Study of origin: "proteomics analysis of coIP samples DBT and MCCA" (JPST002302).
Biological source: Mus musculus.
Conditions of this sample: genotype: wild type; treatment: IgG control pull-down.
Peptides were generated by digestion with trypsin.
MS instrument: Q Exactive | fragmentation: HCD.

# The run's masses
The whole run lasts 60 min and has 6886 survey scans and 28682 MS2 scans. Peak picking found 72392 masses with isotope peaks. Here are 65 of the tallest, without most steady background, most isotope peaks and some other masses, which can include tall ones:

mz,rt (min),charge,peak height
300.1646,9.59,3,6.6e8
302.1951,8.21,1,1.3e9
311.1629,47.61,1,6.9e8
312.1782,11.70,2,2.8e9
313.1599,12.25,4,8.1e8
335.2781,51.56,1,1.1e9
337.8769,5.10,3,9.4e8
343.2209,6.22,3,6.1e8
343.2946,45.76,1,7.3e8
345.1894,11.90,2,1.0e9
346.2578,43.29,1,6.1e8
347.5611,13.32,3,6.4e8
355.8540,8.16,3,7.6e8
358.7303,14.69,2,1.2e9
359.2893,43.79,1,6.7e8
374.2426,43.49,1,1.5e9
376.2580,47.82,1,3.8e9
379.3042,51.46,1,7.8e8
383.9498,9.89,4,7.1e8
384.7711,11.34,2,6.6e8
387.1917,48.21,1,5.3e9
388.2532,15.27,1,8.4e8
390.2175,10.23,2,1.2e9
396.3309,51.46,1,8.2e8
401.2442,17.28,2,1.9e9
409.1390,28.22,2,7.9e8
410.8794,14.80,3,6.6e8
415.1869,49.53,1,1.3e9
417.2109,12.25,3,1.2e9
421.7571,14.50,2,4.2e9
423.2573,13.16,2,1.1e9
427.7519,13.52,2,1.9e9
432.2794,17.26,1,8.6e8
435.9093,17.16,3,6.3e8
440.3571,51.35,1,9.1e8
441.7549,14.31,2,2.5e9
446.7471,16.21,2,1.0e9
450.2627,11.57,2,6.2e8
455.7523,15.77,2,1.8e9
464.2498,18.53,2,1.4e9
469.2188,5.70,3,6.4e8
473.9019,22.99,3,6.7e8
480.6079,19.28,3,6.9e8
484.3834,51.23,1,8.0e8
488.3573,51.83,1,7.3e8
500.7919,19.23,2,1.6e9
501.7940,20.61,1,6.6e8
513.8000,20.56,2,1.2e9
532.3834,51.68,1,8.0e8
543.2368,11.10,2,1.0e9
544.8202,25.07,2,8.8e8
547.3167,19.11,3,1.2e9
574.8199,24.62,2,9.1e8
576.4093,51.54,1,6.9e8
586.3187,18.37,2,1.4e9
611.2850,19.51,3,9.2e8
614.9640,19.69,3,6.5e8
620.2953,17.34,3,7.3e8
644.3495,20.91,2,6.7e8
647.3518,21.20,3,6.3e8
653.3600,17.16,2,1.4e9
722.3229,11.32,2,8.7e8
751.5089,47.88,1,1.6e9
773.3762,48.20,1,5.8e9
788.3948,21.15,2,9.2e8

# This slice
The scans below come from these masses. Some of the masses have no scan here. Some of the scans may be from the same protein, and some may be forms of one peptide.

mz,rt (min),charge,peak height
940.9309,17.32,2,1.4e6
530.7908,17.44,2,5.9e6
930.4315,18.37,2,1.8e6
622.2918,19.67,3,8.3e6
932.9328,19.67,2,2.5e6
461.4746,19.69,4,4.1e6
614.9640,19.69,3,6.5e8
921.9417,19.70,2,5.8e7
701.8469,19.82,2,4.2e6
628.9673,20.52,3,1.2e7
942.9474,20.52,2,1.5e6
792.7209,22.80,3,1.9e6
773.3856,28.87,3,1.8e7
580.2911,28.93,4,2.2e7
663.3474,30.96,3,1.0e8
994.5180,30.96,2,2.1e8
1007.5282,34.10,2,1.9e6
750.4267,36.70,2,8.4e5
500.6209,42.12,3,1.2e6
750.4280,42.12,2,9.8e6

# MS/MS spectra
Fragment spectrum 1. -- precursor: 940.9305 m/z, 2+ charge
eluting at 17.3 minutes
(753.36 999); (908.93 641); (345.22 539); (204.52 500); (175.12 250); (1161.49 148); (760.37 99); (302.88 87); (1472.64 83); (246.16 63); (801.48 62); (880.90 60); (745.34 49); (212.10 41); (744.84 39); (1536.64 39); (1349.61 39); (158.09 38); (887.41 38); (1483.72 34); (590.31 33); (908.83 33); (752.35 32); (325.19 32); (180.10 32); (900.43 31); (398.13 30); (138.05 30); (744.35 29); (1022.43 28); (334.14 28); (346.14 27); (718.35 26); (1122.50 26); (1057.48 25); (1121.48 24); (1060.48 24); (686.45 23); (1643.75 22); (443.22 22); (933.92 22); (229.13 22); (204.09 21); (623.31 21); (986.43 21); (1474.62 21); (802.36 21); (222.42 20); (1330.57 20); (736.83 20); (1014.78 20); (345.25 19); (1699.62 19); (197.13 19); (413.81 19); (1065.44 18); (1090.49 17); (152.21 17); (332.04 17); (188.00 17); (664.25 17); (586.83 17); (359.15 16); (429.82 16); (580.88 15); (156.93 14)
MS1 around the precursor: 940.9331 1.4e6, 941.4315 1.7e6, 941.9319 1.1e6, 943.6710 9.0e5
Assigned peaks:
y1	175.12
y2	246.16
y3	345.22
y5	623.31
y6	760.37
y9	1060.48
y13	1483.72
b3	398.13
b10	1121.48
b13	1536.64
y1-NH3	158.09
y2-NH3	229.13
y4-NH3	443.22
y8-NH3	986.43
y14-NH3++	802.36
b2-CH4SO	197.13
b3-CH4SO	334.14
b10-CH4SO	1057.48
b13-CH4SO	1472.64
parent-CH4SO++	908.93
int PNI	325.19
Likeliest peptide: IM[Oxidation]DPNIVGNEHYDVAR, carrying a sodium ion in place of a proton (+21.982 Da) at an undetermined site (prob. 0.40)
Protein: ATP synthase F(1) complex catalytic subunit beta, mitochondrial (Atp5f1b, P56480), if the peptide is right

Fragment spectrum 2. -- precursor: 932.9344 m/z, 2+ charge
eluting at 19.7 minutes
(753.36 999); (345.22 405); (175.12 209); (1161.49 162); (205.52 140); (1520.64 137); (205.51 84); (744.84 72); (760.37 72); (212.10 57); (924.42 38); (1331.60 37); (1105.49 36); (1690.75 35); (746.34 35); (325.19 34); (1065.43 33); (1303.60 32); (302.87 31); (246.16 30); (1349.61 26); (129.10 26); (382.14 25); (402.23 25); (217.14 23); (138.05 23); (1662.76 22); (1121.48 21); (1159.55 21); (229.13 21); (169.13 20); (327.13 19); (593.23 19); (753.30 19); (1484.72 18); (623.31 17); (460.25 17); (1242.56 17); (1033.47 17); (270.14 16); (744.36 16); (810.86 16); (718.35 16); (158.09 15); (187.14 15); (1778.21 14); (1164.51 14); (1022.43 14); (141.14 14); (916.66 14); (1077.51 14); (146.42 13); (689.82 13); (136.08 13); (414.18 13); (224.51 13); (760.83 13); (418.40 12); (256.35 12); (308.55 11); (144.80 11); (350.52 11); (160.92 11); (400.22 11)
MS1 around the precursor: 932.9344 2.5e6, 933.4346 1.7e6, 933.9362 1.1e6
Assigned peaks:
y1	175.12
y2	246.16
y3	345.22
y4	460.25
y5	623.31
y6	760.37
y10	1159.55
b3	382.14
b5	593.23
b10	1105.49
b11	1242.56
b13	1520.64
b13++	760.83
b15	1690.75
y1-NH3	158.09
y2-NH3	229.13
a2	217.14
a15	1662.76
parent-NH3++	924.42
int PNI	325.19
immonium Y	136.08
Likeliest peptide: IMDPNIVGNEHYDVAR with a sodium ion in place of a proton (+21.982 Da); the site is not settled (prob. 0.90)
Protein: ATP synthase F(1) complex catalytic subunit beta, mitochondrial (Atp5f1b, P56480)

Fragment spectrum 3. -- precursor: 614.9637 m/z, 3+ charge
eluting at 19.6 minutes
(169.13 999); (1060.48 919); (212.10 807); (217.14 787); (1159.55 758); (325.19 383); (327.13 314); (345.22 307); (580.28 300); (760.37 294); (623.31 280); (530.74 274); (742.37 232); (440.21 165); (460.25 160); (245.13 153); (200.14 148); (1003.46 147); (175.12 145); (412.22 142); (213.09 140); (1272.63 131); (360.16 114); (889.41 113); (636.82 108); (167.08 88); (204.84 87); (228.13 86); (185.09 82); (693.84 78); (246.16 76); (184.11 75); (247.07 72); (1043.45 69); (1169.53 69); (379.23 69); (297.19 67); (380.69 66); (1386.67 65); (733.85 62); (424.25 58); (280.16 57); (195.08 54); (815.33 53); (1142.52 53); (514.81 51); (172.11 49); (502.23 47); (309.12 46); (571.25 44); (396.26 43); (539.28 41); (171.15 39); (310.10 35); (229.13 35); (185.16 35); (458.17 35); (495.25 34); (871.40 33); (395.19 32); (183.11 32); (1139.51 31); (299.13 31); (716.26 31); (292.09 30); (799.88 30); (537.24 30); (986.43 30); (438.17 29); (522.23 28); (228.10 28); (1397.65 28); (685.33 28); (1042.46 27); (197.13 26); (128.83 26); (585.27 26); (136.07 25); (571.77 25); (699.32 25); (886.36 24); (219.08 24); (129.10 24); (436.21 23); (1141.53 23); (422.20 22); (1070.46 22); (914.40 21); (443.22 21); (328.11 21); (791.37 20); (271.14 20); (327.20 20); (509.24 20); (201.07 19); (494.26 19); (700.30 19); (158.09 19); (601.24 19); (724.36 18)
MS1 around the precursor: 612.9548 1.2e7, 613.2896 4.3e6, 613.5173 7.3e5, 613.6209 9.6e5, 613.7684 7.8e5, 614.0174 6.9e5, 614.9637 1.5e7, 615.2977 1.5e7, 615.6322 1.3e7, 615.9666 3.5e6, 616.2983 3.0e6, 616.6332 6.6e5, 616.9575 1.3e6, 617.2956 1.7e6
Compared with scan 2, this peptide measures about 21.98 Da lighter. Shared peaks include that scan's y1, y2, y3, y4, y5, y6 and y10. Moved by the same mass: that scan's b3 to 360.16, b5 to 571.25.
Assigned peaks:
y1	175.12
y2	246.16
y3	345.22
y4	460.25
y5	623.31
y6	760.37
y6++	380.69
y7	889.41
y8	1003.46
y8++	502.23
y9	1060.48
y9++	530.74
y10	1159.55
y10++	580.28
y11	1272.63
y11++	636.82
y12	1386.67
y12++	693.84
y13++	742.37
y13+++	495.25
y14++	799.88
b2	245.13
b3	360.16
b5	571.25
y1-NH3	158.09
y2-NH3	229.13
y4-NH3	443.22
y7-H2O	871.40
y7-H2O++	436.21
y8-NH3	986.43
y9-H2O	1042.46
y9-NH3	1043.45
y9-NH3++	522.23
y10-H2O	1141.53
y10-NH3	1142.52
y10-NH3++	571.77
y12-NH3++	685.33
y13-NH3++	733.85
y14-NH3++	791.37
a2	217.14
int PN-CO	184.11
int DP-CO	185.09
int NI-CO	200.14
int PN	212.10
int DP	213.09
int MD-CO	219.08
int NI	228.13
int MD	247.07
int VGN	271.14
int PNI	325.19
int DPN	327.13
int NIV	327.20
int PNIV	424.25
int GNEH	438.17
int DPNI	440.21
int MDPN	458.17
immonium Y	136.07
Likeliest peptide: IMDPNIVGNEHYDVAR (prob. 0.99)
Protein: ATP synthase F(1) complex catalytic subunit beta, mitochondrial (Atp5f1b, P56480)

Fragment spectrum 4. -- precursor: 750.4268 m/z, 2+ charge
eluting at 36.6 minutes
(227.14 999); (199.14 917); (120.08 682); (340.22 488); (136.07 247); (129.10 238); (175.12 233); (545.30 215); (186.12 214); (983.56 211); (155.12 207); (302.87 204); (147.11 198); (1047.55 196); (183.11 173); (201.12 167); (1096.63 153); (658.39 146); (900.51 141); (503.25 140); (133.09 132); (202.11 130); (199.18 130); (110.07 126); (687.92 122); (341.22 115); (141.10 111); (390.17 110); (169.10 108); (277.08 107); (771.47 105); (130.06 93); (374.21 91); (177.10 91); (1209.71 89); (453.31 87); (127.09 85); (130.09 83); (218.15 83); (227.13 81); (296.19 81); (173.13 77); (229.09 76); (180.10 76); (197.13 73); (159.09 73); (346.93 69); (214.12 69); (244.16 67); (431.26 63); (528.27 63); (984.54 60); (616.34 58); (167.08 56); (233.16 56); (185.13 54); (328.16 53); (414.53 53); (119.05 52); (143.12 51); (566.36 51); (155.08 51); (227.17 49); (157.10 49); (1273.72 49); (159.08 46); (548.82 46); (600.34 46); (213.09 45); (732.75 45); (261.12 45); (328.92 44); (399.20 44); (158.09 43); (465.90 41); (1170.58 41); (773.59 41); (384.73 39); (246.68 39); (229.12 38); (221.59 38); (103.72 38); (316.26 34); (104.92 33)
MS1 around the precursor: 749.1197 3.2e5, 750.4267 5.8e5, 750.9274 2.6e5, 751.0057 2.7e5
Assigned peaks:
y1	147.11
y2	218.15
y4	431.26
y5	545.30
y6	658.39
y7	771.47
y8	900.51
y9	1047.55
y11	1273.72
b2	227.14
b3	340.22
b4	453.31
b5	600.34
y1-H2O	129.10
y1-NH3	130.09
y2-NH3	201.12
y5-NH3	528.27
y10-CH4SO	1096.63
y11-CH4SO	1209.71
a2	199.14
int NNV	328.16
int LIN	341.22
int LIM[Oxidation]	374.21
int IM[Oxidation]E	390.17
int NNVA	399.20
int LIM[Oxidation]E	503.25
Likeliest peptide: [Delta:H(2)C(2)]-TVLIM[Oxidation]ELINNVAK (prob. 0.85)
Protein: ATP synthase F(1) complex catalytic subunit beta, mitochondrial (Atp5f1b, P56480)

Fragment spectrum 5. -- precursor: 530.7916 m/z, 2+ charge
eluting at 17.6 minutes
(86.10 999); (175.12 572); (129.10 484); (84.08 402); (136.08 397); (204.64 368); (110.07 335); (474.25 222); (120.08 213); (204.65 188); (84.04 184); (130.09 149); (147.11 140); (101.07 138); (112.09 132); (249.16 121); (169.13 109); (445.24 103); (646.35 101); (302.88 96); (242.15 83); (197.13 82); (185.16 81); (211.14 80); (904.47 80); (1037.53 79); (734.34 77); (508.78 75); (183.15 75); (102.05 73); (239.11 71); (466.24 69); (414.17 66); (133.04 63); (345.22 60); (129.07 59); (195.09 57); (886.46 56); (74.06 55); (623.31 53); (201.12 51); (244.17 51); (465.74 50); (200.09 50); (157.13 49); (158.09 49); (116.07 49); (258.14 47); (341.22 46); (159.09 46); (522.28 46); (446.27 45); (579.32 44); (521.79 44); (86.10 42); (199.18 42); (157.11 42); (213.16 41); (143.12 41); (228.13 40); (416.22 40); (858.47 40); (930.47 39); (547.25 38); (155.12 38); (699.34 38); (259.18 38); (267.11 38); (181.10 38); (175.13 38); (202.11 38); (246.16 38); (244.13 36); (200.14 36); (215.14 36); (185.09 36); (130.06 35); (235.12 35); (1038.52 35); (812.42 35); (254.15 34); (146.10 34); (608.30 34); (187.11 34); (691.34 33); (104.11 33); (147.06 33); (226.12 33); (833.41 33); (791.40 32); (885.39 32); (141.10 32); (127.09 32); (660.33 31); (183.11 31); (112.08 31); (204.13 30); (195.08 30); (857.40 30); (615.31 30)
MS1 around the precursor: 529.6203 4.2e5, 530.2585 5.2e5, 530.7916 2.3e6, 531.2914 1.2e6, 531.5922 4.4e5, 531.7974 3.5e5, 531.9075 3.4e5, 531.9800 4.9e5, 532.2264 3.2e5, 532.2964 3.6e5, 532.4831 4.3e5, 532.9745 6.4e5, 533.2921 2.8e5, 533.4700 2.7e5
Assigned peaks:
y1	175.12
y3	345.22
y4	446.27
y9++	474.25
b2	211.14
b6	615.31
b9	886.46
y1-H2O	157.11
y1-NH3	158.09
y7-NH3	734.34
y8-NH3	833.41
y9-NH3	930.47
y9-NH3++	465.74
a2	183.15
parent-H2O++	521.79
int PVG	254.15
immonium T	74.06
immonium L/I	86.10
immonium R-NH3	112.09
parent-H2O++ isotope	522.28
Likeliest peptide: IPVGPETLGR with a sodium ion in place of a proton (+21.982 Da) (unlocalised) (prob. 0.65) or LPVDVAYQR (prob. 0.25)
The fragments do not clearly separate these candidates.
Protein: ATP synthase F(1) complex catalytic subunit beta, mitochondrial (Atp5f1b, P56480), if the peptide is right

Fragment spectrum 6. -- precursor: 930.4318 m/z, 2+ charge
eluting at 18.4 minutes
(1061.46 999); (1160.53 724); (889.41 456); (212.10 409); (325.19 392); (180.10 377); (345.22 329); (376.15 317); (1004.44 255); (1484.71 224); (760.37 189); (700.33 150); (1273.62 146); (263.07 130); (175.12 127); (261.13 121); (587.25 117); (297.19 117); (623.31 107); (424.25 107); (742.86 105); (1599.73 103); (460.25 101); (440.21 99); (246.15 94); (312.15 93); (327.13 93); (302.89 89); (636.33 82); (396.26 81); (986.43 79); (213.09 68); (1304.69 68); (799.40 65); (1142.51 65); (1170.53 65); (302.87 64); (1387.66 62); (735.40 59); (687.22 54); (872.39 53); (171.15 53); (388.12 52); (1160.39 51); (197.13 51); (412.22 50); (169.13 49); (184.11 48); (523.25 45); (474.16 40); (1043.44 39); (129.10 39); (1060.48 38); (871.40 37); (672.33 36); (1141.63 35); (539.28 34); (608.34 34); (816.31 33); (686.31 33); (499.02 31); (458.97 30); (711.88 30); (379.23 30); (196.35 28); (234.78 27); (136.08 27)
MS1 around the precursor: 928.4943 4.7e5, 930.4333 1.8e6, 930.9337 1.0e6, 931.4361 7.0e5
Compared with scan 3, the neutral mass is about 16.98 Da heavier. Shared peaks include that scan's y1, y2, y3, y4, y5, y6 and y7.
Assigned peaks:
y1	175.12
y2	246.15
y3	345.22
y4	460.25
y5	623.31
y6	760.37
y7	889.41
y8	1004.44
y9	1061.46
y10	1160.53
y11	1273.62
y12	1387.66
y13	1484.71
y13++	742.86
y14	1599.73
b2	261.13
b3	376.15
b5	587.25
b6	700.33
b7	799.40
y7-H2O	871.40
y7-NH3	872.39
y8-H2O	986.43
y9-H2O	1043.44
y10-H2O	1142.51
b2-CH4SO	197.13
b3-CH4SO	312.15
b5-CH4SO	523.25
b6-CH4SO	636.33
b7-CH4SO	735.40
a6	672.33
int PN-CO	184.11
int PN	212.10
int DP	213.09
int M[Oxidation]D	263.07
int PNI	325.19
int DPN	327.13
int PNIV	424.25
int DPNI	440.21
int M[Oxidation]DPN	474.16
immonium Y	136.08
Likeliest peptide: IM[Oxidation]DPNIVGN[Deamidated]EHYDVAR (prob. 0.99)
Protein: ATP synthase F(1) complex catalytic subunit beta, mitochondrial (Atp5f1b, P56480)

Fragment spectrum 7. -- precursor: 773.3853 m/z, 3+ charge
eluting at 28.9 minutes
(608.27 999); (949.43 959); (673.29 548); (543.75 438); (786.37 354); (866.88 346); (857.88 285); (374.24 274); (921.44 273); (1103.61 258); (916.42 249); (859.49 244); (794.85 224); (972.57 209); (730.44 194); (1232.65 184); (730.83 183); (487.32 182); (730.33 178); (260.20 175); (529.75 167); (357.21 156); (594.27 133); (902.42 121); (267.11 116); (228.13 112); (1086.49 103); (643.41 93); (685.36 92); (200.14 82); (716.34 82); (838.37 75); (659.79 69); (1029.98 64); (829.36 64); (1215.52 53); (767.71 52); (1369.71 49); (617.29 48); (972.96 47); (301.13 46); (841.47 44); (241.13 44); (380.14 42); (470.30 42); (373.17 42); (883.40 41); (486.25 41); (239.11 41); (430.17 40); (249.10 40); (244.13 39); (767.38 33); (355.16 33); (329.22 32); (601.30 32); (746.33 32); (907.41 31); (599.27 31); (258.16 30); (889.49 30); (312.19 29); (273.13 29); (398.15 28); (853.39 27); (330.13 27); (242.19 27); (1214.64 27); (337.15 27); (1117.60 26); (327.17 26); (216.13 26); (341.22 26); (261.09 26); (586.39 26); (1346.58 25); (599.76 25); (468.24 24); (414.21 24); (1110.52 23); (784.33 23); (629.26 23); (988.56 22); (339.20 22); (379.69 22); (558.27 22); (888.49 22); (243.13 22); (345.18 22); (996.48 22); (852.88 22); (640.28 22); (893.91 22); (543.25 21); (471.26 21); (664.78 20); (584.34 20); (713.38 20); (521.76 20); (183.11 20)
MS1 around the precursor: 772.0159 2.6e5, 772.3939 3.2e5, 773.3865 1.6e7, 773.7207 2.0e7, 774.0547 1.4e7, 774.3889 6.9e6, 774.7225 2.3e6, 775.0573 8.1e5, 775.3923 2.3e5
Assigned peaks:
y2	260.20
y3	374.24
y4	487.32
y5	586.39
y6	643.41
y7	730.44
y8	859.49
y9	972.57
y10	1103.61
y11	1232.65
y12	1369.71
y12++	685.36
b2	258.16
b5	558.27
b6	673.29
b6++	337.15
b7	786.37
b8	949.43
b9	1086.49
b9++	543.75
b10++	608.27
b11	1346.58
b12++	730.33
b13++	794.85
b14++	838.37
b15++	866.88
b16++	916.42
b17++	972.96
b18++	1029.98
y2-H2O	242.19
y3-NH3	357.21
y4-NH3	470.30
y8-H2O	841.47
y11-H2O	1214.64
b2-NH3	241.13
b10-H2O++	599.27
b10-NH3++	599.76
b11-H2O++	664.78
b14-H2O++	829.36
b15-H2O++	857.88
b16-H2O++	907.41
a8	921.44
parent-H2O+++	767.38
parent-NH3+++	767.71
int IN-CO	200.14
int IN	228.13
int HE-CO	239.11
int IE	243.13
int SGV	244.13
int HE-H2O	249.10
int EM	261.09
int HE	267.11
int YH-CO	273.13
int YH	301.13
int INL	341.22
int ESGV	373.17
int HEM-H2O	380.14
int HEM	398.15
int LYH	414.21
int YHE	430.17
int LYHE	543.25
b12++ isotope	730.83
Likeliest peptide: TREGNDLYHEMIESGVINLK (prob. 0.99)
Protein: ATP synthase F(1) complex catalytic subunit beta, mitochondrial (Atp5f1b, P56480)

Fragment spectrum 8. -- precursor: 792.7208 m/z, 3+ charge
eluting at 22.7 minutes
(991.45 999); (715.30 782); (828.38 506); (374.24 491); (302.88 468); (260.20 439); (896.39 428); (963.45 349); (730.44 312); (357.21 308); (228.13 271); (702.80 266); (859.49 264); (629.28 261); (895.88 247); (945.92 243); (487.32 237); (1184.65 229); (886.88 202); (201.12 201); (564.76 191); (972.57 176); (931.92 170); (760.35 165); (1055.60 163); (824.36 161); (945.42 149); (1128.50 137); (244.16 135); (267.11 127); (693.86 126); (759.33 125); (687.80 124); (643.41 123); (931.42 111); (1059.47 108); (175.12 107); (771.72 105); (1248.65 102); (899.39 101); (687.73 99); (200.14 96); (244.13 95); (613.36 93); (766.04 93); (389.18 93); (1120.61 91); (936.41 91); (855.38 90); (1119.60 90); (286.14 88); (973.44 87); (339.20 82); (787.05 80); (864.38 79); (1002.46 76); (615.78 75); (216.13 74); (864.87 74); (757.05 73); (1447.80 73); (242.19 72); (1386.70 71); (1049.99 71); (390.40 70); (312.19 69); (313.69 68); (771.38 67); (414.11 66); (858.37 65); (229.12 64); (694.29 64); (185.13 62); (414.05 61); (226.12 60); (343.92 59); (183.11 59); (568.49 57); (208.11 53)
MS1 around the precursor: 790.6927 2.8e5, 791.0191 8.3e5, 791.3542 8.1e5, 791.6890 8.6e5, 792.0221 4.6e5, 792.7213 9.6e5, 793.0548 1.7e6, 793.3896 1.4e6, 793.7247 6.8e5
Compared with scan 7, this peptide measures about 58.01 Da heavier. The peaks in common include scan 7's y2, y3, y4, y6, y7, y8 and y9. Moved by the same mass, divided by the ion's charge: scan 7's b12++ to 759.33, b15++ to 895.88, b16++ to 945.42.
Assigned peaks:
y2	260.20
y3	374.24
y4	487.32
y4++	244.16
y6	643.41
y7	730.44
y8	859.49
y9	972.57
y10	1119.60
y11	1248.65
b6	715.30
b7	828.38
b8	991.45
b9	1128.50
b9++	564.76
b10++	629.28
b11++	702.80
b12++	759.33
b15++	895.88
b16++	945.42
y2-H2O	242.19
y3-NH3	357.21
y10-CH4SO	1055.60
y11-CH4SO	1184.65
b8-H2O	973.44
b11-NH3++	694.29
b14-H2O++	858.37
b15-H2O++	886.88
b16-H2O++	936.41
a8	963.45
parent-CH4SO+++	771.38
parent-NH3+++	787.05
int IN-CO	200.14
int DL-CO	201.12
int SGV-H2O	226.12
int IN	228.13
int DL	229.12
int SGV	244.13
int HE	267.11
parent-CH4SO+++ isotope	771.72
b15++ isotope	896.39
b16++ isotope	945.92
y10 isotope	1120.61
Likeliest peptide: [Acetyl]-TREGNDLYHEM[Oxidation]IESGVINLK (prob. 0.70)
Protein: ATP synthase F(1) complex catalytic subunit beta, mitochondrial (Atp5f1b, P56480), if the peptide is right

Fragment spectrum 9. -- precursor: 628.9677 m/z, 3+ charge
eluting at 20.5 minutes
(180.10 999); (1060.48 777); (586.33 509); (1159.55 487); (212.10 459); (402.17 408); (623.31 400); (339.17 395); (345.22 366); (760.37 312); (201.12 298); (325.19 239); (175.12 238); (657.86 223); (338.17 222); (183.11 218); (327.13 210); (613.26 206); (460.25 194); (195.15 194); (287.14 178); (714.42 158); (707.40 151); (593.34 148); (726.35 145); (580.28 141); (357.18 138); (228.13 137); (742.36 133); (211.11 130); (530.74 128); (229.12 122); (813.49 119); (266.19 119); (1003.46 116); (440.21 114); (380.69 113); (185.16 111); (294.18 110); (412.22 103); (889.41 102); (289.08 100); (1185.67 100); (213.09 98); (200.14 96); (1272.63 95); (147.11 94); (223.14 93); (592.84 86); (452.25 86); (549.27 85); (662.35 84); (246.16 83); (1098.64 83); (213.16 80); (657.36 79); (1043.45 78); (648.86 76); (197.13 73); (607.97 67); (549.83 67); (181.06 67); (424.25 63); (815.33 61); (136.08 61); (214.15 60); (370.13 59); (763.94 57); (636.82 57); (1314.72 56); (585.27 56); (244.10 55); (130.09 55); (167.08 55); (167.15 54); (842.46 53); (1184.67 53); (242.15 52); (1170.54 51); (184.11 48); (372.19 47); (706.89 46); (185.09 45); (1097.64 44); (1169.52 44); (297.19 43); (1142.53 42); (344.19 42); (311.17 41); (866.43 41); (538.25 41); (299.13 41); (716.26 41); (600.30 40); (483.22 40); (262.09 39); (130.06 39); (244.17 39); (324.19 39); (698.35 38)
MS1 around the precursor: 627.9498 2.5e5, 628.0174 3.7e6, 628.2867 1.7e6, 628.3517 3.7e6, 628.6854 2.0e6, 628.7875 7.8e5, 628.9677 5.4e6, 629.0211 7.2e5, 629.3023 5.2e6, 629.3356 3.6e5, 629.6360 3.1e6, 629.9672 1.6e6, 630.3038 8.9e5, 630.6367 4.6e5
Relative to scan 6, the neutral mass is about 25.03 Da heavier. Recurring here: scan 6's y1, y2, y3, y4, y5, y6 and y7.
Assigned peaks:
y1	175.12
y2	246.16
y3	345.22
y4	460.25
y5	623.31
y6	760.37
y6++	380.69
y7	889.41
y8	1003.46
y9	1060.48
y9++	530.74
y10	1159.55
y10++	580.28
y11	1272.63
y11++	636.82
y13++	742.36
b2	287.14
b3	402.17
b5	613.26
b6	726.35
y9-NH3	1043.45
y10-NH3	1142.53
b2-CH4SO	223.14
b3-CH4SO	338.17
b5-CH4SO	549.27
b6-CH4SO	662.35
a5	585.27
a6	698.35
int PNI	325.19
int DPN	327.13
int PNIV	424.25
int DPNI	440.21
immonium Y	136.08
Likeliest peptide: [Delta:H(2)C(2)]-IM[Oxidation]DPNIVGNEHYDVAR (prob. 0.90)
Protein: ATP synthase F(1) complex catalytic subunit beta, mitochondrial (Atp5f1b, P56480)

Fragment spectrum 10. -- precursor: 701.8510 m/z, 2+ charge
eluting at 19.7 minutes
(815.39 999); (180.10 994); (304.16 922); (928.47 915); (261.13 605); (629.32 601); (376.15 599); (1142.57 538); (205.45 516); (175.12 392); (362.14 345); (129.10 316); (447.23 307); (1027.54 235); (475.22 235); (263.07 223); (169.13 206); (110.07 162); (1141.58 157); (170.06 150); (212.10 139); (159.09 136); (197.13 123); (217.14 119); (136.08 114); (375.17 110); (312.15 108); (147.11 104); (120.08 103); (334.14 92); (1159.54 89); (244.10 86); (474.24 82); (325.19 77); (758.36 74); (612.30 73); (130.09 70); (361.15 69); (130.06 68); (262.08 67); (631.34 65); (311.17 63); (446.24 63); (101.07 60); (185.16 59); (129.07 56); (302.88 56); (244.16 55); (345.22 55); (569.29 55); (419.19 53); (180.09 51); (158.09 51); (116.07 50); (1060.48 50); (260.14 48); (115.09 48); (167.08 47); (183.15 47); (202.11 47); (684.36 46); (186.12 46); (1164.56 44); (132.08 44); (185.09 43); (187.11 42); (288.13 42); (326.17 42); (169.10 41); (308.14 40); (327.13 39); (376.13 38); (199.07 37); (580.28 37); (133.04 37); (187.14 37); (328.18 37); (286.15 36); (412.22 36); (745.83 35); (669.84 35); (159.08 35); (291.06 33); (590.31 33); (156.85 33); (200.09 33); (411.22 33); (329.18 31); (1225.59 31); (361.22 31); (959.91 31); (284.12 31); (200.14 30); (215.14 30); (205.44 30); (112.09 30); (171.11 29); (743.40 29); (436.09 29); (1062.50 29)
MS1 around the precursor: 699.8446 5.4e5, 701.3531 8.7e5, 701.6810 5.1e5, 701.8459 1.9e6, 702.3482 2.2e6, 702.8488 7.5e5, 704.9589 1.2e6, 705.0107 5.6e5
Assigned peaks:
y1	175.12
y2	304.16
y3	419.19
y5	629.32
y6	758.36
y7	815.39
y8	928.47
y9	1027.54
y10	1142.57
b2	261.13
b3	376.15
b4	475.22
y1-NH3	158.09
y2-H2O	286.15
y5-NH3	612.30
b2-CH4SO	197.13
b3-CH4SO	312.15
b4-CH4SO	411.22
a4	447.23
parent-CH4SO++	669.84
int IG	171.11
int M[Oxidation]N[Deamidated]	263.07
int GEP	284.12
int PID	326.17
int N[Deamidated]VI	328.18
int M[Oxidation]N[Deamidated]V	362.14
immonium R-NH3	112.09
Likeliest peptide: IM[Oxidation]N[Deamidated]VIGEPIDER (prob. 0.90)
Protein: ATP synthase F(1) complex catalytic subunit beta, mitochondrial (Atp5f1b, P56480)

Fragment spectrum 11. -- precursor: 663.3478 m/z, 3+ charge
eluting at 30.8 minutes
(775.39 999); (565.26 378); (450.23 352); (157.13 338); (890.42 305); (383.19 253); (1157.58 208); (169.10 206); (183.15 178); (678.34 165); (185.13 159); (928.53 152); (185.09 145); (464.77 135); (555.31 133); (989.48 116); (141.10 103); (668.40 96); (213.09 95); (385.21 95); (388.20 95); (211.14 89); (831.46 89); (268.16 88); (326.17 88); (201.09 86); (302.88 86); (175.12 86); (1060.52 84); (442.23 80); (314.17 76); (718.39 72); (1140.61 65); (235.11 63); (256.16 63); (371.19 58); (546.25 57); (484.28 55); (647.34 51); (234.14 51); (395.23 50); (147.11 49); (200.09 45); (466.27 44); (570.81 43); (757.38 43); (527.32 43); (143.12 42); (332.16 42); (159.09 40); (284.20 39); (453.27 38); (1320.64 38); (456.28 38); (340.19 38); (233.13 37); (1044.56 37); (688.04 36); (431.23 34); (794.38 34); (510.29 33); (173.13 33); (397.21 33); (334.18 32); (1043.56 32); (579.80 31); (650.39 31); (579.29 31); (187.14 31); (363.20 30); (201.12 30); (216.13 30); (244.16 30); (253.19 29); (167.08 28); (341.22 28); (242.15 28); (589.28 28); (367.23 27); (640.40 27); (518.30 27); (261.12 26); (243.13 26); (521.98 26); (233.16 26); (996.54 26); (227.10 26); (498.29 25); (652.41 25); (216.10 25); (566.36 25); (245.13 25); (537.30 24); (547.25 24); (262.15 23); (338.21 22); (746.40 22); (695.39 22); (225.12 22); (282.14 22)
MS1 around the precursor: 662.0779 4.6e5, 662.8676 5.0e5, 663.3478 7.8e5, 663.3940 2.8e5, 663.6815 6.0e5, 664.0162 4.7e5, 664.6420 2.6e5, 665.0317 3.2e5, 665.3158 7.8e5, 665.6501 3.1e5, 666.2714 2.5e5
Assigned peaks:
y1	175.12
y2	262.15
y3	363.20
y4	450.23
y5	565.26
y6	678.34
y7	775.39
y7++	388.20
y8	890.42
y9	989.48
y10	1060.52
y11	1157.58
y11++	579.29
y12	1320.64
b2	185.13
b3	256.16
b4	385.21
b5	498.29
b6	555.31
b7	668.40
b8	831.46
y2-NH3	245.13
y5-H2O	547.25
y7-H2O	757.38
b6-H2O	537.30
b7-H2O	650.39
a2	157.13
a6	527.32
a7	640.40
int PA-CO	141.10
int PA	169.10
int PL-CO	183.15
int DP-CO	185.09
int AE	201.09
int PL	211.14
int DP	213.09
int EL-H2O	225.12
int YP-CO	233.13
int EL	243.13
int YP	261.12
int PAV	268.16
int LGI	284.20
int IAE	314.17
int DPL	326.17
int YPA	332.16
int GIY	334.18
int AELG	371.19
int PAVD	383.19
int GIYP	431.23
y11++ isotope	579.80
Likeliest peptide: AIAELGIYPAVDPLDSTSR (prob. 0.99)
Protein: ATP synthase F(1) complex catalytic subunit beta, mitochondrial (Atp5f1b, P56480)

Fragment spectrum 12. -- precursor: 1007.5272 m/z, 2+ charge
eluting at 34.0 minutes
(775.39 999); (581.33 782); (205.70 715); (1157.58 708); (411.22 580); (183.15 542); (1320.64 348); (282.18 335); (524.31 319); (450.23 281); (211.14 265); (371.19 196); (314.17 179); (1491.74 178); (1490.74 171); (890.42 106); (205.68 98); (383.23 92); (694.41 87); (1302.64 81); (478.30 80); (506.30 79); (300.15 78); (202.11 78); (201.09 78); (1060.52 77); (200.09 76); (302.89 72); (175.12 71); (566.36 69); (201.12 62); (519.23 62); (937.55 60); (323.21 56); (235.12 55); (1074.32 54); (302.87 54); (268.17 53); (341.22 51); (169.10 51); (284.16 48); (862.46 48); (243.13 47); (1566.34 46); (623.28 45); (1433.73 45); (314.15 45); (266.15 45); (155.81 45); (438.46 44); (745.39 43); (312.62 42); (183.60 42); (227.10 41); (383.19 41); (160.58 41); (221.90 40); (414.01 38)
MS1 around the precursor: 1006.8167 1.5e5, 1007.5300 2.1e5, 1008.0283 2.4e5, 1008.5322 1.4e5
Compared with scan 11, this peptide measures about 26.02 Da heavier. Shared peaks include scan 11's y1, y4, y7, y8, y10, y11 and y12. Shifted by that mass: scan 11's b2 to 211.14, b3 to 282.18, b4 to 411.22, b5 to 524.31, b6 to 581.33.
Assigned peaks:
y1	175.12
y4	450.23
y7	775.39
y8	890.42
y10	1060.52
y11	1157.58
y12	1320.64
y13	1433.73
y14	1490.74
b2	211.14
b3	282.18
b4	411.22
b5	524.31
b6	581.33
b7	694.41
y12-H2O	1302.64
b5-H2O	506.30
a2	183.15
a4	383.23
int PA	169.10
int AE	201.09
int EL	243.13
int PAV	268.17
int ELG	300.15
int IAE	314.17
int AELG	371.19
int PAVD	383.19
y14 isotope	1491.74
Likeliest peptide: [Delta:H(2)C(2)]-AIAELGIYPAVDPLDSTSR (prob. 0.90)
Protein: ATP synthase F(1) complex catalytic subunit beta, mitochondrial (Atp5f1b, P56480)

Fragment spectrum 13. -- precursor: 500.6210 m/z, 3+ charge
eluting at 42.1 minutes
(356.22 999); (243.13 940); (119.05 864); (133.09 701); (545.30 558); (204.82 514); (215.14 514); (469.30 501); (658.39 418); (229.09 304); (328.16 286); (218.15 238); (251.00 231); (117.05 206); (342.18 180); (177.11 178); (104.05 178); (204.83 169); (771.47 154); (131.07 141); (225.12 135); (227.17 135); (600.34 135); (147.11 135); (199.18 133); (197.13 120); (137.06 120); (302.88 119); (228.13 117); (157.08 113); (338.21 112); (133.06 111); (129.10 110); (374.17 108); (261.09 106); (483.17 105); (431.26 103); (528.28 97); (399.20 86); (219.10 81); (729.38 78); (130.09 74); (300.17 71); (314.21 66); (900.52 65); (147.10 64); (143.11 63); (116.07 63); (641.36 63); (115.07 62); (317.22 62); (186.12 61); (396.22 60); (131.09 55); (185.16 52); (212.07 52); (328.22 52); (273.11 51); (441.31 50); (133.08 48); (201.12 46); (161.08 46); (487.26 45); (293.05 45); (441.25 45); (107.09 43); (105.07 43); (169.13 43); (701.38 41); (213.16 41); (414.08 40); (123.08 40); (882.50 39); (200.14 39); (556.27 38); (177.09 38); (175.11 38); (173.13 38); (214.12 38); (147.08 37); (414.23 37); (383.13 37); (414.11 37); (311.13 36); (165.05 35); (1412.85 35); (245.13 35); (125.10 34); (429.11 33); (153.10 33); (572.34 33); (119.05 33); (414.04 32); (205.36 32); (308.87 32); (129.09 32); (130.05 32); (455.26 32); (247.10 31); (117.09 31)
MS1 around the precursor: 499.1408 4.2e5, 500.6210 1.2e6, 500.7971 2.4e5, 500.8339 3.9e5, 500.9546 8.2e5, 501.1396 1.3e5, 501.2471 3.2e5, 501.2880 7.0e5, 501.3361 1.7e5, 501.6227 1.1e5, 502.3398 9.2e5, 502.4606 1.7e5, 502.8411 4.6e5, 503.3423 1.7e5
Same neutral mass as scan 4, in a different charge state, but 5 min later. A modification may sit on another residue here, which would move the fragments between the two sites. Recurring here: that scan's b5, y1, y2, y4, y5, y6, y7 and y8.
Assigned peaks:
y1	147.11
y2	218.15
y3	317.22
y4	431.26
y5	545.30
y6	658.39
y7	771.47
y8	900.52
b2	243.13
b3	356.22
b4	469.30
b5	600.34
b6	729.38
y1-H2O	129.10
y1-NH3	130.09
y2-H2O	200.14
y2-NH3	201.12
y4-NH3	414.23
y5-NH3	528.28
y6-NH3	641.36
y8-H2O	882.50
b2-H2O	225.12
b3-H2O	338.21
a1	116.07
a2	215.14
a3	328.22
a4	441.31
a5	572.34
a6	701.38
int VL-CO	185.16
int NV-CO	186.12
int LI-CO	199.18
int VL	213.16
int NV	214.12
int LI	227.17
int IN	228.13
int NN	229.09
int IM	245.13
int ME	261.09
int NNV	328.16
int INN	342.18
int IME	374.17
int NNVA	399.20
int INNV	441.25
int LINN	455.26
int LIME	487.26
immonium M	104.05
Likeliest peptide: [Acetyl]-TVLIMELINNVAK (prob. 0.90)
Protein: ATP synthase F(1) complex catalytic subunit beta, mitochondrial (Atp5f1b, P56480)

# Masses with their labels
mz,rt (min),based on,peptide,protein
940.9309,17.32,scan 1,"IM[Oxidation]DPNIVGNEHYDVAR plus a sodium ion in place of a proton (+21.982 Da), site not determined (only a guess)","Atp5f1b, if the peptide is right"
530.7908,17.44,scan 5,"IPVGPETLGR plus a sodium ion in place of a proton (+21.982 Da), site not determined (uncertain)","Atp5f1b, if the peptide is right"
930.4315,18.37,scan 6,IM[Oxidation]DPNIVGN[Deamidated]EHYDVAR,Atp5f1b
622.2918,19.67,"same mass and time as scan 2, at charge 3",IMDPNIVGNEHYDVAR with a sodium ion in place of a proton (+21.982 Da) (unlocalised),Atp5f1b
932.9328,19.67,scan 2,"IMDPNIVGNEHYDVAR plus a sodium ion in place of a proton (+21.982 Da), site not determined",Atp5f1b
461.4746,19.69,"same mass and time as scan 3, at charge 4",IMDPNIVGNEHYDVAR,Atp5f1b
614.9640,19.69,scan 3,IMDPNIVGNEHYDVAR,Atp5f1b
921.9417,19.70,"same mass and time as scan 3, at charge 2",IMDPNIVGNEHYDVAR,Atp5f1b
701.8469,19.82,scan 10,IM[Oxidation]N[Deamidated]VIGEPIDER,Atp5f1b
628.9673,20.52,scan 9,[Delta:H(2)C(2)]-IM[Oxidation]DPNIVGNEHYDVAR,Atp5f1b
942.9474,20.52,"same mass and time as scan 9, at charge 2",[Delta:H(2)C(2)]-IM[Oxidation]DPNIVGNEHYDVAR,Atp5f1b
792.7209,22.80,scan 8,[Acetyl]-TREGNDLYHEM[Oxidation]IESGVINLK (uncertain),"Atp5f1b, if the peptide is right"
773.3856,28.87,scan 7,TREGNDLYHEMIESGVINLK,Atp5f1b
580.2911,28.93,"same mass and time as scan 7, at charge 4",TREGNDLYHEMIESGVINLK,Atp5f1b
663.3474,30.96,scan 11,AIAELGIYPAVDPLDSTSR,Atp5f1b
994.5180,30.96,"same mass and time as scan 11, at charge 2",AIAELGIYPAVDPLDSTSR,Atp5f1b
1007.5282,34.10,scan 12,[Delta:H(2)C(2)]-AIAELGIYPAVDPLDSTSR,Atp5f1b
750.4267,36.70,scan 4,[Delta:H(2)C(2)]-TVLIM[Oxidation]ELINNVAK,Atp5f1b
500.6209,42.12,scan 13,[Acetyl]-TVLIMELINNVAK,Atp5f1b
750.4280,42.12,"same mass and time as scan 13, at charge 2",[Acetyl]-TVLIMELINNVAK,Atp5f1b

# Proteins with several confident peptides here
- Scans 2, 3, 4, 6, 7, 9, 10, 11, 12 and 13: 5 peptides of ATP synthase F(1) complex catalytic subunit beta, mitochondrial (Atp5f1b, P56480). These scans cover residues 144-155, 213-225, 240-259 and 388-422 of its 529 residues. Scans 1, 5 and 8 may belong here too.